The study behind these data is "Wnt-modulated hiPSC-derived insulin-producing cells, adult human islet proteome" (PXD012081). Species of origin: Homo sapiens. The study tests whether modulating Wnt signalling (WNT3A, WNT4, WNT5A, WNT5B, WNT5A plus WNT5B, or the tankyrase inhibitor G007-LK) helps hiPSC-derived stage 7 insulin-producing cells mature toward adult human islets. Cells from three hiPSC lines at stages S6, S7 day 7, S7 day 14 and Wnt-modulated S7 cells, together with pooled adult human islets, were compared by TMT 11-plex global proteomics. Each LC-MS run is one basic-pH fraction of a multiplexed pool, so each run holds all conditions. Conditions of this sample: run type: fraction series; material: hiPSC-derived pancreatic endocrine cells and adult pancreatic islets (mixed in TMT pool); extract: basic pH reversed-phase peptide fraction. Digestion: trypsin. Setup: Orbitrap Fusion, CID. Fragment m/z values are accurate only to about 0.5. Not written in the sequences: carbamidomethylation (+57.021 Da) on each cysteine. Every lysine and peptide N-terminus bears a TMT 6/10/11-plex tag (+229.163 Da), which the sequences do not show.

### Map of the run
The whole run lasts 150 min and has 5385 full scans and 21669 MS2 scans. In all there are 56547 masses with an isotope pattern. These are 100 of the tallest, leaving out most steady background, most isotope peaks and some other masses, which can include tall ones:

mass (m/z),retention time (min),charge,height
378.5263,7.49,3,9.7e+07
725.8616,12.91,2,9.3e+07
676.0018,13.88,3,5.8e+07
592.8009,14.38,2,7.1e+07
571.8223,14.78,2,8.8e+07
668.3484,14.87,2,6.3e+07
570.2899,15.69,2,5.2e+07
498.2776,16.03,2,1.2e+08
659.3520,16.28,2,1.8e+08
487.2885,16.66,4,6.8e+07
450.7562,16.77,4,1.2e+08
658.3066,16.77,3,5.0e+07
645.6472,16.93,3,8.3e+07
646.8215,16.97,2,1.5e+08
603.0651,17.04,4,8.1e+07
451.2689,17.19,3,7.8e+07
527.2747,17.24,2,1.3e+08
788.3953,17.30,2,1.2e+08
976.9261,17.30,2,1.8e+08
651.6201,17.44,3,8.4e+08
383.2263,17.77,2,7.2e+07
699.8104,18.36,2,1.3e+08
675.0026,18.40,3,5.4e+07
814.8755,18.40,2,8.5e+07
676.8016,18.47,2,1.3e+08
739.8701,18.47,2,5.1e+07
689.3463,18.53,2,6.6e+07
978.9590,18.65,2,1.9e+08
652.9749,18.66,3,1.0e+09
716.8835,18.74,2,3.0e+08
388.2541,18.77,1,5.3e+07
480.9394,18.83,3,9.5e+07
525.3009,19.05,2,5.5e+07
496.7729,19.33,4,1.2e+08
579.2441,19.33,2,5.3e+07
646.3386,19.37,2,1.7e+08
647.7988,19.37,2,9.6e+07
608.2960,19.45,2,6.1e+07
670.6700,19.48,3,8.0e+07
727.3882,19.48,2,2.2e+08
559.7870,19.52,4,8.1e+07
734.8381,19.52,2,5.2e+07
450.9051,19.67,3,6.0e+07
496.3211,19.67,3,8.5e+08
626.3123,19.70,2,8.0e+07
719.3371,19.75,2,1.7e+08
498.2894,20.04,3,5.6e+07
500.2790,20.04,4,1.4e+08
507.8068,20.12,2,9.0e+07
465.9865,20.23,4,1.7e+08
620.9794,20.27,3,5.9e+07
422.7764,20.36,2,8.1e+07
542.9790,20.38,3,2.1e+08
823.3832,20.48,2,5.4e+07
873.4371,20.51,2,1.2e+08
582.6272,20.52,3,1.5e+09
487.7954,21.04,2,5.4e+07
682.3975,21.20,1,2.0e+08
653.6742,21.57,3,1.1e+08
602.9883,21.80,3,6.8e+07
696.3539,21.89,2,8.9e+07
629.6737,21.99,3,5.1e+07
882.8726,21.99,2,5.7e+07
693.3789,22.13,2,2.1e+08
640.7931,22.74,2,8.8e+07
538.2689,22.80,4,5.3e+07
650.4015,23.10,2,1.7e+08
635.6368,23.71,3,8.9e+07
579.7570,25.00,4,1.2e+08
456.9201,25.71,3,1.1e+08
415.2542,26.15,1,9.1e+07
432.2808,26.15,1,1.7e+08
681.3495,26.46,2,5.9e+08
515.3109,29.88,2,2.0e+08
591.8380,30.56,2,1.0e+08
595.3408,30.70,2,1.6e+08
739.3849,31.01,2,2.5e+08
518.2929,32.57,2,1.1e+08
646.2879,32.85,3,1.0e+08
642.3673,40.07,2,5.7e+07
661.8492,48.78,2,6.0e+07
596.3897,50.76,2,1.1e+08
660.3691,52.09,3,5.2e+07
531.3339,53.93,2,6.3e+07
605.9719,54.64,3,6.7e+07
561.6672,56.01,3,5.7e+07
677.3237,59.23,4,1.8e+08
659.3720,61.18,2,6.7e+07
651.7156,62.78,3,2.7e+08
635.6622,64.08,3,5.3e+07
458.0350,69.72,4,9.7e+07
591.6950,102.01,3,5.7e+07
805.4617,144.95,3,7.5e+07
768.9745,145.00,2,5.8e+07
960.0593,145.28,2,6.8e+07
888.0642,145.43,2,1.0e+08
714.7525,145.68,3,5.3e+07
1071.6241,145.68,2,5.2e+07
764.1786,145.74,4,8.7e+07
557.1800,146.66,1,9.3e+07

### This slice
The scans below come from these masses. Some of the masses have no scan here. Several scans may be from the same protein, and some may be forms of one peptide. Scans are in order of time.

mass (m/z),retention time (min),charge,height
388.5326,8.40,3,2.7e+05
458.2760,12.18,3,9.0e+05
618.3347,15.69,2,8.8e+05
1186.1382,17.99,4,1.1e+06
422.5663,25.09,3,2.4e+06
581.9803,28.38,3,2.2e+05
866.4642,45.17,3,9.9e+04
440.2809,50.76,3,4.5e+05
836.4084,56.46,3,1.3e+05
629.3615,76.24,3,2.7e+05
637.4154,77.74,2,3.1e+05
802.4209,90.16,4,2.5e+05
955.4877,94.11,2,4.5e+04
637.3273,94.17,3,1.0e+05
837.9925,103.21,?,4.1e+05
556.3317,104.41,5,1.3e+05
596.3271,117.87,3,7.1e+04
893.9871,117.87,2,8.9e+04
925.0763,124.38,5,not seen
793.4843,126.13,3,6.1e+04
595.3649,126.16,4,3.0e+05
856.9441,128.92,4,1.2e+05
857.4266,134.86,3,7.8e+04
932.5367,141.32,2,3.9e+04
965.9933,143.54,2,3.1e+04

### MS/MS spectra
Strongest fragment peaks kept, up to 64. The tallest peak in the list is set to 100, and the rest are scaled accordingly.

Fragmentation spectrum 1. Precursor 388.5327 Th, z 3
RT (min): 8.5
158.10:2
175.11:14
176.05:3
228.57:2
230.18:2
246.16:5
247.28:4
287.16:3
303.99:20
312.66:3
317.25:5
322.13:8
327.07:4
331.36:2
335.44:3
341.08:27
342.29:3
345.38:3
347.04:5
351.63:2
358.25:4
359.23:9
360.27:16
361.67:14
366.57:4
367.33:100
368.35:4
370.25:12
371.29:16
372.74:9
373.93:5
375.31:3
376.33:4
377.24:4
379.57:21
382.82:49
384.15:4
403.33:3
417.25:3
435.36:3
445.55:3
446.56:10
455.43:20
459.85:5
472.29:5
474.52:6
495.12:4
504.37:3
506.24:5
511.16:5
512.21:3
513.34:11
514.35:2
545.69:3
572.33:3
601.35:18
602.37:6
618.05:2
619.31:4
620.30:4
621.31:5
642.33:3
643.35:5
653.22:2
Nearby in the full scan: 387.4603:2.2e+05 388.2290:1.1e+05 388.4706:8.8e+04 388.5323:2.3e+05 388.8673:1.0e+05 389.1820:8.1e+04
Peaks accounted for: y1 (175.11) | y2 (246.16) | b1 (359.23) | p-18(3+) (382.82) | b2 (506.24) | y4 (511.16) | b3 (653.22)
Peptide call: EFM(+15.99)QHAR
Confidence in the match: very strong, 99%
Source protein: Large ribosomal subunit protein mL45 (MRPL45, Q9BRJ2)

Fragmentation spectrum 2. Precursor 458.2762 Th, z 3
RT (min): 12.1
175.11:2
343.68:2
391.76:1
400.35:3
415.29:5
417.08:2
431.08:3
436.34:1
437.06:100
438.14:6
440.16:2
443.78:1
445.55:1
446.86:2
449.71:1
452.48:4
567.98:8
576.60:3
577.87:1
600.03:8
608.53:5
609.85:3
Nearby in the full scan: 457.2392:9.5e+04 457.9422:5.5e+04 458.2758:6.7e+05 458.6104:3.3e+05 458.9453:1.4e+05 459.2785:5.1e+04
Peaks accounted for: y1 (175.11) | y3 (437.06) | y3+i (438.14) | p-18(3+) (452.48) | b6(2+) (600.03)
Peptide call: KVLHM(+15.99)DR
Confidence in the match: strong, 90%
Source protein: Rab GDP dissociation inhibitor alpha (GDI1, P31150) (or a close relative)

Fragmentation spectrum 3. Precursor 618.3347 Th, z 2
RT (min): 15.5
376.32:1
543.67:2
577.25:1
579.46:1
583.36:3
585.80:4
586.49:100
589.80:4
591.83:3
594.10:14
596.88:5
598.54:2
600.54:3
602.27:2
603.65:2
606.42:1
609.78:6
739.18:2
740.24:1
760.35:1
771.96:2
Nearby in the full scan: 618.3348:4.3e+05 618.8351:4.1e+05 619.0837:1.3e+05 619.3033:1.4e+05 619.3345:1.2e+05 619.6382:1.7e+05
Peaks accounted for: none made
Peptide call: EM(+15.99)VSQLQR
Confidence in the match: weak, 60%
Source protein: Stanniocalcin-2 (STC2, O76061), if the peptide is right

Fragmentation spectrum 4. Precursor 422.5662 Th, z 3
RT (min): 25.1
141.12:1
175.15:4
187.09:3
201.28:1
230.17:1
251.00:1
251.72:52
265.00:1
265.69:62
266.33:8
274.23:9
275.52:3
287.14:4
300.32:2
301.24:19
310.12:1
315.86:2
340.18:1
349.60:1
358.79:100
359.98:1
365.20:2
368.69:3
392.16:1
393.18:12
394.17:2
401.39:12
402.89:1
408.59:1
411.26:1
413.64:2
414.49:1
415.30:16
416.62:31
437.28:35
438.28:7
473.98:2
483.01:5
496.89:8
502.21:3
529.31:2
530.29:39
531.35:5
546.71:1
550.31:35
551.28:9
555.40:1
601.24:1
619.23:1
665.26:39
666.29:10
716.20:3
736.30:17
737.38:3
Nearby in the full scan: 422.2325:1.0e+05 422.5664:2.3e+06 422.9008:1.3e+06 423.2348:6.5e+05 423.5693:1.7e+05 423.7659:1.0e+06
Peaks accounted for: y1 (175.15) | b2(2+) (265.69) | y2 (274.23) | y4(2+) (275.52) | b3(2+) (301.24) | b4(2+) (358.79) | y6(2+) (368.69) | b1 (393.18) | b1+i (394.17) | b5(2+) (415.30) | p-18(3+) (416.62) | y3 or y7(2+) (437.28) | b6(2+) (496.89) | a2 (502.21) | b2 (530.29) | b2+i (531.35) | y4 (550.31) | y4+i (551.28) | y5 (665.26) | y5+i (666.29) | b4 (716.20) | y6 (736.30) | y6+i (737.38)
Peptide call: YHADLYVR
Confidence in the match: very strong, 99%
Source protein: 1-acyl-sn-glycerol-3-phosphate acyltransferase delta (AGPAT4, Q9NRZ5)

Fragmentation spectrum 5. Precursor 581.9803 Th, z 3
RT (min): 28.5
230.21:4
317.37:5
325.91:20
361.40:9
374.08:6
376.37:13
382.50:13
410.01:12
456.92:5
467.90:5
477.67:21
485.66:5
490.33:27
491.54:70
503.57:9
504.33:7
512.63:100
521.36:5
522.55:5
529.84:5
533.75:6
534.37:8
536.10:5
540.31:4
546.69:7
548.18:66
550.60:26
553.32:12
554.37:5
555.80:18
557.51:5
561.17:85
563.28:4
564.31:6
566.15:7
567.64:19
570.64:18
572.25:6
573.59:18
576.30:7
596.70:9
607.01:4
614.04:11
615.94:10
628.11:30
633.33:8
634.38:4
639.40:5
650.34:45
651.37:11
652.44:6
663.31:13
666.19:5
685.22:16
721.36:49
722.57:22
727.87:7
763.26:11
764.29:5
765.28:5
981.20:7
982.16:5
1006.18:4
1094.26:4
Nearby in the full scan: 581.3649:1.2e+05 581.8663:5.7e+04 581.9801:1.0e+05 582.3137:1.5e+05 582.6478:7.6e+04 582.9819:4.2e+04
Peaks accounted for: b4(2+) or y3(2+) (325.91) | b5(2+) (361.40) | y1 (376.37) | y4(2+) (382.50) | b6(2+) (410.01) | y2 (490.33) | b7(2+) (491.54) | y6(2+) (512.63) | y7(2+) or b8(2+) (548.18) | b3 (553.32) | b3+i (554.37) | y8(2+) (596.70) | b9(2+) (628.11) | y3 or b4 (650.34) | b10(2+) (685.22) | b5 (721.36)
Peptide call: HGEPAPYLCNK
Confidence in the match: very strong, 99%
Source protein: Protein-tyrosine sulfotransferase 1 (TPST1, O60507)

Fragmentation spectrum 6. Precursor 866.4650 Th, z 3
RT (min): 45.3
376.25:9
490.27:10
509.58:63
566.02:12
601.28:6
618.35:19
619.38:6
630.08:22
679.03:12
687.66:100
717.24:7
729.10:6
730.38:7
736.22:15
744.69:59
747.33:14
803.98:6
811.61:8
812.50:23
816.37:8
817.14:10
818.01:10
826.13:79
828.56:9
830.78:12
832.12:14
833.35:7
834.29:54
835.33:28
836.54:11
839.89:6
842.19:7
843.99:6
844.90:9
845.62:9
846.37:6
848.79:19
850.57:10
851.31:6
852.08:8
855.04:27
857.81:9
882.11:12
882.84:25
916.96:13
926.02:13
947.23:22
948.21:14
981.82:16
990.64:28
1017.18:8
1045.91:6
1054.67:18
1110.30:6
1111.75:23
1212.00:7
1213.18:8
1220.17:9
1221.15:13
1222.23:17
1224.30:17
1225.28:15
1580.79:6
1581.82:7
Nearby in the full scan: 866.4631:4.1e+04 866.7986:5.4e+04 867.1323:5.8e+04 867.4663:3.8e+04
Peaks accounted for: y1 (376.25) | y2 (490.27) | b5(2+) (509.58) | b6(2+) (566.02) | y3-17 (601.28) | y3 (618.35) | y3+i (619.38) | b7(2+) (630.08) | b8(2+) (687.66) | y4-17 (730.38) | b9(2+) (744.69) | y4 (747.33) | y5-18 (816.37) | b10(2+) (826.13) | y5 (834.29) | y5+i (835.33) | y12(2+) (848.79) | b11(2+) (882.84) | b12-18(2+) (916.96) | b12(2+) (926.02) | y6 (947.23) | y6+i (948.21) | b13(2+) (990.64) | b14(2+) (1054.67) | y7 (1110.30) | b15(2+) (1111.75) | y11 (1580.79)
Peptide call: SKNNDLQDNYLSEQNK
Confidence in the match: very strong, 99%
Source protein: Leucine zipper protein 1 (LUZP1, Q86V48)

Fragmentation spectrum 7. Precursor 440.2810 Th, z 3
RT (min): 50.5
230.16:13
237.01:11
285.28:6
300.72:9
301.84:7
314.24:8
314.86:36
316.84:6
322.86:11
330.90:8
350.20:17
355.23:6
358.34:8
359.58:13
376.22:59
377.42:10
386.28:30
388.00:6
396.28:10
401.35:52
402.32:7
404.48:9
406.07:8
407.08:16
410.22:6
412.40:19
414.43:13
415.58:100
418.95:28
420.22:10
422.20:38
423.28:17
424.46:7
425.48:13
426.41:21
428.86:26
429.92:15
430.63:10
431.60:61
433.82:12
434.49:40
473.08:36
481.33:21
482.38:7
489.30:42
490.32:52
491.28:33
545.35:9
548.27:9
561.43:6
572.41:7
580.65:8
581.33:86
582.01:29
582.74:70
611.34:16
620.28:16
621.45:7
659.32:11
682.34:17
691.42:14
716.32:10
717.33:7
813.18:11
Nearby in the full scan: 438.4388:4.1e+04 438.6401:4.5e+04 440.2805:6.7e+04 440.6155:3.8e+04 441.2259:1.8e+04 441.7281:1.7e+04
Peaks accounted for: y1 (376.22) | y1+i (377.42) | y5(2+) or b5(2+) (415.58) | p-18(3+) (434.49) | y2 (489.30) | b2 (490.32) | b3 (561.43)
Peptide call: EMARILK
Confidence in the match: strong, 85%
Close rivals: RLEAMLK, very weak, 10%
Source protein: Sodium/calcium exchanger 1 (SLC8A1, P32418)

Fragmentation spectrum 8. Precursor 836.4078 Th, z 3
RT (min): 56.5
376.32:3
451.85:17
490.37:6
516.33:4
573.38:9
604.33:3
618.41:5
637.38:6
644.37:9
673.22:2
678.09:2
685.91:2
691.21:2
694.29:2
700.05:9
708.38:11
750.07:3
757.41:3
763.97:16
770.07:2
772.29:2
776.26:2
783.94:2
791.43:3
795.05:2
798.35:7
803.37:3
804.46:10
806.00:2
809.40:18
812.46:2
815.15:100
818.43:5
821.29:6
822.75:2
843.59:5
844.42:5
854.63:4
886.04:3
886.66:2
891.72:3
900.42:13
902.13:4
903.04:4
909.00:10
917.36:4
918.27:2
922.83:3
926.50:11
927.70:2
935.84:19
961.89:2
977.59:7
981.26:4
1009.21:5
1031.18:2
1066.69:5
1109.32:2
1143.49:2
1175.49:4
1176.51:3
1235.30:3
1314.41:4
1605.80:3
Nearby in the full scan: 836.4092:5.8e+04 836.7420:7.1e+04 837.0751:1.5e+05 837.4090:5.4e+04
Peaks accounted for: y1 (376.32) | b6(2+) (451.85) | y2 (490.37) | b7(2+) (516.33) | b9(2+) (618.41) | y3 (637.38) | b10(2+) (700.05) | y4 (708.38) | b11(2+) (763.97) | y5-17 (804.46) | y5 (821.29) | b13(2+) (900.42) | b14(2+) (935.84) | y6 (981.26) | b16(2+) (1066.69) | y11 (1605.80)
Peptide call: RGEQSDEGFYQCLAM(+15.99)NK
Confidence in the match: very strong, 99%
Source protein: Protogenin (PRTG, Q2VWP7)

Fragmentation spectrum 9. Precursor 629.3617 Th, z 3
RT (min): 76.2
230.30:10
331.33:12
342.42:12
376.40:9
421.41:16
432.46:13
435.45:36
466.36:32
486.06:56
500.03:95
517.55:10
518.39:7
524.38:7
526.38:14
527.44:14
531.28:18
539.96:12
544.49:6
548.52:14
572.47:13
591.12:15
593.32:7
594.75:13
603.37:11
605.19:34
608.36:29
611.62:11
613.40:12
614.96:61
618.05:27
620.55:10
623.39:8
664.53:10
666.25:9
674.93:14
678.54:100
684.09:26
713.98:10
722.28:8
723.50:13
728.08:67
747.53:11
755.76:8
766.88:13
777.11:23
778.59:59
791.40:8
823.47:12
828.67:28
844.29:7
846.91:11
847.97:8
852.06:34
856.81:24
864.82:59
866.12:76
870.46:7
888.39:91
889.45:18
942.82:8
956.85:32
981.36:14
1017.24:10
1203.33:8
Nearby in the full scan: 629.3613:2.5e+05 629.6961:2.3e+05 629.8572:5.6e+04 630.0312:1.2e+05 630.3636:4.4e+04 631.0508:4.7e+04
Peaks accounted for: b1 (331.33) | b4(2+) (342.42) | y4 (432.46) | b6(2+) (435.45) | b7(2+) (500.03) | b3 (527.44) | y5 (531.28) | b8(2+) (548.52) | y11-18(2+) (593.32) | b9(2+) (605.19) | p-18(3+) (623.39) | y6 or b10(2+) (678.54) | b5-17 (723.50) | b11(2+) (728.08) | y14(2+) (778.59) | y7 (791.40) | b14(2+) (856.81) | y8-18 (870.46) | y8 (888.39) | y8+i (889.45)
Peptide call: TPVRGEEPIFVVTGR
Confidence in the match: very strong, 98%
Source protein: RNA-binding E3 ubiquitin-protein ligase MEX3C (MEX3C, Q5U5Q3)

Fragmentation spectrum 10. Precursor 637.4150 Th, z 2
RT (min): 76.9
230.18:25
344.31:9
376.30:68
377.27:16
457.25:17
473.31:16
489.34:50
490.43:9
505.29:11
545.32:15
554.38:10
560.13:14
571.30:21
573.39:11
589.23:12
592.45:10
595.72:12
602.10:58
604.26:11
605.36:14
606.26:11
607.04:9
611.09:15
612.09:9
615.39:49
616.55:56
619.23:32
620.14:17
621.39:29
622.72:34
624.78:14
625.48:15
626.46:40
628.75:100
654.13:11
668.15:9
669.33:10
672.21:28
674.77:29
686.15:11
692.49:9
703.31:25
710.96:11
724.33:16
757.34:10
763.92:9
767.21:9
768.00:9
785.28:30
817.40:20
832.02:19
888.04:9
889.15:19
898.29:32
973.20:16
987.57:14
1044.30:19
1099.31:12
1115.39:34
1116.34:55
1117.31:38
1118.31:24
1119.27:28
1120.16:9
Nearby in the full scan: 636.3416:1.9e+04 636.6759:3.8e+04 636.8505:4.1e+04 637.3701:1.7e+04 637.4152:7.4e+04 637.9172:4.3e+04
Peaks accounted for: y1 (376.30) | y1+i (377.27) | b3 (457.25) | y2 (489.34) | y2+i (490.43) | b4 (571.30) | y3 (602.10) | b5-18 (654.13) | b5 (672.21) | y4 (703.31) | b6-18 (767.21) | b6 (785.28) | y5 (817.40) | b7 (898.29) | y7 (987.57)
Peptide call: GGLNTILK
Confidence in the match: very strong, 99%
Source protein: Rapamycin-insensitive companion of mTOR (RICTOR, Q6R327)

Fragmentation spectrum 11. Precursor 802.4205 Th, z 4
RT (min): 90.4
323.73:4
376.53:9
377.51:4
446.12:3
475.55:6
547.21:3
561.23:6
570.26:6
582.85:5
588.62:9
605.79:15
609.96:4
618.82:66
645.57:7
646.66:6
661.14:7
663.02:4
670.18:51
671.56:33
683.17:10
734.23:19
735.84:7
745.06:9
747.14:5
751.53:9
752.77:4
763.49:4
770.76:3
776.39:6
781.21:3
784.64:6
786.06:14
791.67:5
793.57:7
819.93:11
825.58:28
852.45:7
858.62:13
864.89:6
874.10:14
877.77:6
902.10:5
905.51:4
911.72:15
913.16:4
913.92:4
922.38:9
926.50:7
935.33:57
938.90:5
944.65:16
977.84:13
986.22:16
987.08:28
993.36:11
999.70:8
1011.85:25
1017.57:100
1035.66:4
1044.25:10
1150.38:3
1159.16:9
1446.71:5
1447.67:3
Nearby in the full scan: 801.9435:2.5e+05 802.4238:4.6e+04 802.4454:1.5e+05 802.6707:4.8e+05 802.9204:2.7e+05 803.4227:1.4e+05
Peaks accounted for: y4(2+) or y1 (376.53) | y3 (588.62) | y6(2+) (605.79) | y7(2+) (670.18) | b9(2+) (683.17) | b4 (734.23) | b10(2+) (747.14) | y4 (751.53) | y9(2+) (784.64) | b15(3+) (786.06) | y5 (852.45) | b17(3+) (874.10) | b18(3+) (911.72) | y11(2+) (922.38) | b13(2+) (935.33) | b14(2+) (999.70) | y13(2+) (1044.25) | y15(2+) (1159.16)
Peptide call: FQNDRTEDEQFNDEKTYLVK
Confidence in the match: very strong, 99%
Source protein: Calcium-binding protein 39 (CAB39, Q9Y376)

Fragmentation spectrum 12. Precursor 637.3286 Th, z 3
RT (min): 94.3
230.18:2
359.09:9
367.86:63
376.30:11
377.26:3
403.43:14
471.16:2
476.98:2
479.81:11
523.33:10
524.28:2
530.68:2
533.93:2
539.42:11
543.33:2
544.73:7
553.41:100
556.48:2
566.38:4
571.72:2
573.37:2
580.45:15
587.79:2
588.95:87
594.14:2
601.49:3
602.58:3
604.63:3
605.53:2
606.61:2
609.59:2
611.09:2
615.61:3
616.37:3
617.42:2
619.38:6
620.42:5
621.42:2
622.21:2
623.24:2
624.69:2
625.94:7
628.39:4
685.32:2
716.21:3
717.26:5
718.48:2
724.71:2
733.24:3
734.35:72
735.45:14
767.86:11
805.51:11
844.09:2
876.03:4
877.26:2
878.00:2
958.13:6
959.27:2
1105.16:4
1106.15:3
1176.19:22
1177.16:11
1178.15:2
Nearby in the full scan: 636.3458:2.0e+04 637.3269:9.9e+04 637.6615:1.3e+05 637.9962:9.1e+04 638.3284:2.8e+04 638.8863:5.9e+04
Peaks accounted for: y1-17 or b3(2+) (359.09) | y4(2+) (367.86) | y1 (376.30) | y1+i (377.26) | y5(2+) (403.43) | y6(2+) (476.98) | b5(2+) (479.81) | y2 (523.33) | y2+i (524.28) | y7(2+) (533.93) | b6(2+) (553.41) | b7(2+) (588.95) | y3-18 (619.38) | b8-18(2+) (628.39) | b9-18(2+) (685.32) | b3 (716.21) | y4 (734.35) | y4+i (735.45) | b10(2+) (767.86) | y5 (805.51) | b7 (1176.19) | b7+i (1177.16)
Peptide call: YYCQNFAPNFK
Confidence in the match: very strong, 99%
Source protein: Nucleus accumbens-associated protein 1 (NACC1, Q96RE7)

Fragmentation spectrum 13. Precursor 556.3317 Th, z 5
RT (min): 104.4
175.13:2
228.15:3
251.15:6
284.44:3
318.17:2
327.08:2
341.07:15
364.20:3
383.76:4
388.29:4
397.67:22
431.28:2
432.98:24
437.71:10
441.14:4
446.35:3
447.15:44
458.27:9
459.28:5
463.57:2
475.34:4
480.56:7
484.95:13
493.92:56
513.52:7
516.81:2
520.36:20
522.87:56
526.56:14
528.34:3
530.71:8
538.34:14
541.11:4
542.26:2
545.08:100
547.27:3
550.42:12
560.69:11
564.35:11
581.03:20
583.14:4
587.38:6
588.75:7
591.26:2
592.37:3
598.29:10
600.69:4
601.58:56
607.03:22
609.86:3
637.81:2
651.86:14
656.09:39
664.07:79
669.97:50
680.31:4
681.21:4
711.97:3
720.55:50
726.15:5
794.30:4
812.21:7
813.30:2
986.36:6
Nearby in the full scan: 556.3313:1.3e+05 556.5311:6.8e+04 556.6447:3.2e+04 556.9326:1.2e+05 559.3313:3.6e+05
Peaks accounted for: y1 (175.13) | b2 (458.27) | b9(3+) or y6-18(2+) (484.95) | y6(2+) (493.92) | b10(3+) (522.87) | y11(3+) (526.56) | b6(2+) or b3 (545.08) | y7(2+) (550.42) | b11(3+) (560.69) | y12(3+) (564.35) | b12(3+) (598.29) | b7(2+) (601.58) | y8(2+) or y13(3+) (607.03) | y9(2+) (664.07) | b8(2+) (669.97) | y10(2+) (720.55)
Peptide call: LDSGKELHINLIPNKQDR
Confidence in the match: very strong, 99%
Source protein: Heat shock protein HSP 90-alpha (HSP90AA1, P07900)

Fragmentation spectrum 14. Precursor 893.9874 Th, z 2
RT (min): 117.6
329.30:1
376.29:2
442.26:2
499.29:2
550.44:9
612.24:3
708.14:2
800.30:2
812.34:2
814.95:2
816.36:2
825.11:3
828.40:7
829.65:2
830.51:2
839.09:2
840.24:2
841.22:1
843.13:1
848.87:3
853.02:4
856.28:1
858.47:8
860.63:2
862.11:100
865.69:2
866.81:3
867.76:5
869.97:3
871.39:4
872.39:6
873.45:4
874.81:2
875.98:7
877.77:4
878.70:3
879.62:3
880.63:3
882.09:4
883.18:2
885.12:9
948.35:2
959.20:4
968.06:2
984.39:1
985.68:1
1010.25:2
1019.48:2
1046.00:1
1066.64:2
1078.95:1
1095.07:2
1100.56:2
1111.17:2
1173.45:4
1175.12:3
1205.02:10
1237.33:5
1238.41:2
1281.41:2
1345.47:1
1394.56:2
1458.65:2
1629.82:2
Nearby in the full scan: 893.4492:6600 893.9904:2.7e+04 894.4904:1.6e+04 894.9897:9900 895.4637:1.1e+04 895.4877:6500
Peaks accounted for: y1 (376.29) | b2 (442.26) | y3 (550.44) | b4 (612.24) | b6 (828.40) | p-18(2+) (885.12) | y6 (959.20) | b9 (1237.33) | b9+i (1238.41)
Peptide call: VLGITDM(+15.99)FDSSK
Confidence in the match: strong, 90%
Source protein: Glia-derived nexin (SERPINE2, P07093)

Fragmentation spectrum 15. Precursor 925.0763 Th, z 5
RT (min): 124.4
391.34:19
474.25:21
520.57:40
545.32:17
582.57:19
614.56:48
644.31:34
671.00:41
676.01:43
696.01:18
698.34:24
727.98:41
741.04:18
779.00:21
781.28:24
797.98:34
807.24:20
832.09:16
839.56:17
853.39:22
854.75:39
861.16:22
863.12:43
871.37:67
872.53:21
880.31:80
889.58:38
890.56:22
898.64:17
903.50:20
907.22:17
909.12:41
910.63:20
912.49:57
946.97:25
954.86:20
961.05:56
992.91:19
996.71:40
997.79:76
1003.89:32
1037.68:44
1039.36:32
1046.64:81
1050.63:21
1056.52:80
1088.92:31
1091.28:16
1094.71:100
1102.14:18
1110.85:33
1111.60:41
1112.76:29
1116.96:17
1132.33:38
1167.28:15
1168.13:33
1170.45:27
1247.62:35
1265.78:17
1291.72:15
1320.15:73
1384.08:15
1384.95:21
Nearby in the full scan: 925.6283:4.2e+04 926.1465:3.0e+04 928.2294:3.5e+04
Peaks accounted for: b5(2+) (391.34) | b2 (474.25) | y6(2+) (520.57) | b3 (545.32) | b9(2+) (614.56) | b4 (644.31) | b10(2+) (671.00) | y9(2+) (676.01) | b11(2+) (727.98) | b5 (781.28) | b13(2+) (807.24) | y18(3+) (861.16) | b14(2+) (871.37) | y19(3+) (880.31) | y21(3+) (961.05) | y22(3+) (1003.89) | y23(3+) (1037.68) | y6 (1039.36) | y14(2+) (1046.64) | b26(3+) (1091.28) | y25(3+) (1094.71) | y26(3+) (1132.33) | y27(3+) (1170.45) | y17(2+) (1247.62) | b21(2+) (1265.78) | y19(2+) (1320.15)
Peptide call: EDAVHAM(+15.99)NNLNGTELEGSCLEVTLAKPVDKEQYSR
Confidence in the match: very strong, 99%
Source protein: RNA-binding protein 47 (RBM47, A0AV96)

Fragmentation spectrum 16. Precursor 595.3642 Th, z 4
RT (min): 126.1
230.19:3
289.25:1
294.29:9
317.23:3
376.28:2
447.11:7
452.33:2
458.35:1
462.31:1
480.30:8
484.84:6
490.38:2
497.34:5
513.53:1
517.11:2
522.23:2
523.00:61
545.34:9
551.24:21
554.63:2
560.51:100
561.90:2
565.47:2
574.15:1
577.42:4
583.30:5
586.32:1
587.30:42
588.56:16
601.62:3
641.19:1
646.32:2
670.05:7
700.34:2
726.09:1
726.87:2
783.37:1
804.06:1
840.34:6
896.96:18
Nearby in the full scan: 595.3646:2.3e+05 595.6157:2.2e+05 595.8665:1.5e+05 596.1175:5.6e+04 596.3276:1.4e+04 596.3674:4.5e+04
Against scan 13, this peptide measures about 399.19 Da lighter. The peaks in common include scan 13's b7(2+), b8(2+), b10(3+) and b11(3+). Shifted by that mass, divided by the ion's charge: scan 13's y6(2+) to 294.29 (y3(2+) here).
Peaks accounted for: y3(2+) (294.29) | y1 (376.28) | b5(2+) (480.30) | y2 (490.38) | b10(3+) (523.00) | b3 (545.34) | b11(3+) (560.51) | y3 (587.30) | b7(2+) (601.62) | y9(2+) (646.32) | b8(2+) (670.05) | b11(2+) (840.34) | b12(2+) (896.96)
Peptide call: LDSGKELHINLIPNK
Confidence in the match: very strong, 99%
Source protein: Heat shock protein HSP 90-alpha (HSP90AA1, P07900) (or a close relative)

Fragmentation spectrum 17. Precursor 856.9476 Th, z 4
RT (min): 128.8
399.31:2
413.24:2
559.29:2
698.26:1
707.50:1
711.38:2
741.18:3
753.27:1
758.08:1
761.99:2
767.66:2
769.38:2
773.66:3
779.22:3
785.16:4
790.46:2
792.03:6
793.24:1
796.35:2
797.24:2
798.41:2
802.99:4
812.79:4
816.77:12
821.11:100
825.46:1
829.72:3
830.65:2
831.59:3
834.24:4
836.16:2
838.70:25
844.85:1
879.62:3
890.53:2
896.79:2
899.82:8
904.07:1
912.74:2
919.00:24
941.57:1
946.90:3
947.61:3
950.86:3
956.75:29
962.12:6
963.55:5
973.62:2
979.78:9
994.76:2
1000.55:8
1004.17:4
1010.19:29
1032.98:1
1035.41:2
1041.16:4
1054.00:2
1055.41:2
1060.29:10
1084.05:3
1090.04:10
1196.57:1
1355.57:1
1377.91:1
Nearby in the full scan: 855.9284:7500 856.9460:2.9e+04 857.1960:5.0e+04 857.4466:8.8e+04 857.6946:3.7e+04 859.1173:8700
Peaks accounted for: none made
Peptide call: not identified

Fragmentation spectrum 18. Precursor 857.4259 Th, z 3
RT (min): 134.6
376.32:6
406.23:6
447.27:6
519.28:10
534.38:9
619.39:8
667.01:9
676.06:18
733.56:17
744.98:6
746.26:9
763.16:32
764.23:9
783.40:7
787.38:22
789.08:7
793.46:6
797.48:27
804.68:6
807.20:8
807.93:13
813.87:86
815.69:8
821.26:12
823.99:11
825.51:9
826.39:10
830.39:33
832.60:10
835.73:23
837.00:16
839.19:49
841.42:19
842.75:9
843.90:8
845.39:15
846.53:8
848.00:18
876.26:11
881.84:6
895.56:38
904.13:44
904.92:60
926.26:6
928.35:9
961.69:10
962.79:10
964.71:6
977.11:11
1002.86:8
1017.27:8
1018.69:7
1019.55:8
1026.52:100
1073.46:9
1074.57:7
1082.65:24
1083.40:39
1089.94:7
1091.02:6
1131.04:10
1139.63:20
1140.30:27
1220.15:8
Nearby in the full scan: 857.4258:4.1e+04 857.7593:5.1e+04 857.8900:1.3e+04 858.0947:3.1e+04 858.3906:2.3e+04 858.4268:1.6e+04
Peaks accounted for: y3 (406.23) | y4 (519.28) | b9(2+) (619.39) | b10-18(2+) (667.01) | b10(2+) (676.06) | b11(2+) (733.56) | y6-17 (746.26) | y6 (763.16) | y6+i (764.23) | b12(2+) (797.48) | b13-18(2+) (839.19) | b13(2+) (848.00) | y7 (876.26) | b14-18(2+) (895.56) | b14(2+) (904.92) | b16(2+) (1026.52) | b17(2+) (1083.40) | b18-18(2+) (1131.04) | b18(2+) (1140.30) | b19(2+) (1220.15)
Peptide call: EENVGLHQTLDQTLN(+0.98)ELNCI
Confidence in the match: moderate, 80%
Close rivals: EENVGLHQTLDQTLNELN(+0.98)CI, very weak, 5%
Source protein: Tropomyosin alpha-4 chain (TPM4, P67936)

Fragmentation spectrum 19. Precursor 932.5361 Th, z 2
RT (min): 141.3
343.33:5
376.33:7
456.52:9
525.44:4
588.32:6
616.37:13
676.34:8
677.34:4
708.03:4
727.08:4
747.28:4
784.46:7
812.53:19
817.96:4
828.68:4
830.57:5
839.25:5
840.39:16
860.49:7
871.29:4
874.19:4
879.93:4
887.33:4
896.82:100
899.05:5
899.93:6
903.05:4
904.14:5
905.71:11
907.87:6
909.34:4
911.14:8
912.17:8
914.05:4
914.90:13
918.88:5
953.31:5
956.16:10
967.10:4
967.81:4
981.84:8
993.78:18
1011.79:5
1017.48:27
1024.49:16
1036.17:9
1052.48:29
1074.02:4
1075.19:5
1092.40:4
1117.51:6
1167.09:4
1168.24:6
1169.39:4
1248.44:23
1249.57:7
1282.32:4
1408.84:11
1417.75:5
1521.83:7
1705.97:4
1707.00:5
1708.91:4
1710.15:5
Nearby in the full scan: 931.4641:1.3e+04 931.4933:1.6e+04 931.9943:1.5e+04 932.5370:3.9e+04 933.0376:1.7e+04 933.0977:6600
Peaks accounted for: b1 (343.33) | y1 (376.33) | b2 (456.52) | a3 (588.32) | b3 (616.37) | a5 (784.46) | b5 (812.53) | y5 (840.39) | b7 (1024.49) | y7 (1052.48) | y9 (1248.44) | y9+i (1249.57) | y10 (1408.84) | y11 (1521.83)
Peptide call: LLCPVPDSYTLK
Confidence in the match: very strong, 99%
Source protein: Ubiquitin carboxyl-terminal hydrolase 40 (USP40, Q9NVE5)

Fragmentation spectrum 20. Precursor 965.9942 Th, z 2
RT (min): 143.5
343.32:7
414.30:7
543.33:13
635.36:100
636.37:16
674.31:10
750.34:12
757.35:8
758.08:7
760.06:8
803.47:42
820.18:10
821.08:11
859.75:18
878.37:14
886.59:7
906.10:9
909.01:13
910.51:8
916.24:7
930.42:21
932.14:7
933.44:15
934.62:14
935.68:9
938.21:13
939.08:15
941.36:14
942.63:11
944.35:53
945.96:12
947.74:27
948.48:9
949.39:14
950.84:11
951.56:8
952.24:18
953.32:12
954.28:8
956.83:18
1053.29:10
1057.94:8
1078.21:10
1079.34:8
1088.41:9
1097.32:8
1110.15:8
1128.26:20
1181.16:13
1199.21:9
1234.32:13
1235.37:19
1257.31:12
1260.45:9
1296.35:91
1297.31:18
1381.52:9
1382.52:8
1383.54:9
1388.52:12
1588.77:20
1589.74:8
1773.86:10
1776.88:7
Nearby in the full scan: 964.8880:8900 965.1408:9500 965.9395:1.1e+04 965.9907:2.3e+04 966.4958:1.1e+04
Peaks accounted for: b1 (343.32) | b2 (414.30) | b3 (543.33) | y5 (635.36) | y5+i (636.37) | b4 (674.31) | y6 (750.34) | b5 (803.47) | y8 (878.37) | b6-18 or y9-17 (948.48) | p-18(2+) (956.83) | b7 (1053.29) | y11 (1257.31) | b10 (1296.35) | b10+i (1297.31) | b11 (1383.54) | y12 (1388.52) | y14 (1588.77) | y14+i (1589.74)
Peptide call: IAEMEYSGAN(+0.98)SIFLR
Confidence in the match: very strong, 98%
Source protein: Bystin (BYSL, Q13895)

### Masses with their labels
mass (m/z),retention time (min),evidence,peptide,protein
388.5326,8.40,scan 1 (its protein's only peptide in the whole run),EFM(+15.99)QHAR,MRPL45 (rests on one peptide)
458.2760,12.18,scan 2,KVLHM(+15.99)DR,GDI1 (or a close relative)
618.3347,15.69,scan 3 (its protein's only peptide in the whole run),EM(+15.99)VSQLQR (uncertain),"STC2, if the peptide is right (rests on one peptide)"
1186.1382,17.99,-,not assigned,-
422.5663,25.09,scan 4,YHADLYVR,AGPAT4
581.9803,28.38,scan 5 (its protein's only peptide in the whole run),HGEPAPYLCNK,TPST1 (rests on one peptide)
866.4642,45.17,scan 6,SKNNDLQDNYLSEQNK,LUZP1
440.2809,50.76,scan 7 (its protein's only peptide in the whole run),EMARILK,SLC8A1 (rests on one peptide)
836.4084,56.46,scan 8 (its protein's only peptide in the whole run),RGEQSDEGFYQCLAM(+15.99)NK,PRTG (rests on one peptide)
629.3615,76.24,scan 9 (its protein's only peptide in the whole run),TPVRGEEPIFVVTGR,MEX3C (rests on one peptide)
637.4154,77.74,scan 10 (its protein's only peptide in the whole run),GGLNTILK,RICTOR (rests on one peptide)
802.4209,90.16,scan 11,FQNDRTEDEQFNDEKTYLVK,CAB39
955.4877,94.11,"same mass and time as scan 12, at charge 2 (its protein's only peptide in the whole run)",YYCQNFAPNFK,NACC1 (rests on one peptide)
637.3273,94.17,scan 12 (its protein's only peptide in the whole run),YYCQNFAPNFK,NACC1 (rests on one peptide)
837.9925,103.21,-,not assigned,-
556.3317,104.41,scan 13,LDSGKELHINLIPNKQDR,HSP90AA1
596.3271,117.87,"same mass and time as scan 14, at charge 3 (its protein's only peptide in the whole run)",VLGITDM(+15.99)FDSSK,SERPINE2 (rests on one peptide)
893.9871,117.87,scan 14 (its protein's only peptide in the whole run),VLGITDM(+15.99)FDSSK,SERPINE2 (rests on one peptide)
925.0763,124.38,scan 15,EDAVHAM(+15.99)NNLNGTELEGSCLEVTLAKPVDKEQYSR,RBM47
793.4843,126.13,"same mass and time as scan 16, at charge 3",LDSGKELHINLIPNK,HSP90AA1 (or a close relative)
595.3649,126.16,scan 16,LDSGKELHINLIPNK,HSP90AA1 (or a close relative)
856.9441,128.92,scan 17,not assigned,-
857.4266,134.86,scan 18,EENVGLHQTLDQTLN(+0.98)ELNCI (site uncertain),TPM4
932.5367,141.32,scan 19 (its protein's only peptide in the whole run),LLCPVPDSYTLK,USP40 (rests on one peptide)
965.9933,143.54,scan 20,IAEMEYSGAN(+0.98)SIFLR,BYSL

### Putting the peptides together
- Scans 13 and 16: 2 peptides of Heat shock protein HSP 90-alpha (HSP90AA1, P07900). These scans cover residues 70-87 of its 732 residues. 1 of the peptides could also come from a close relative.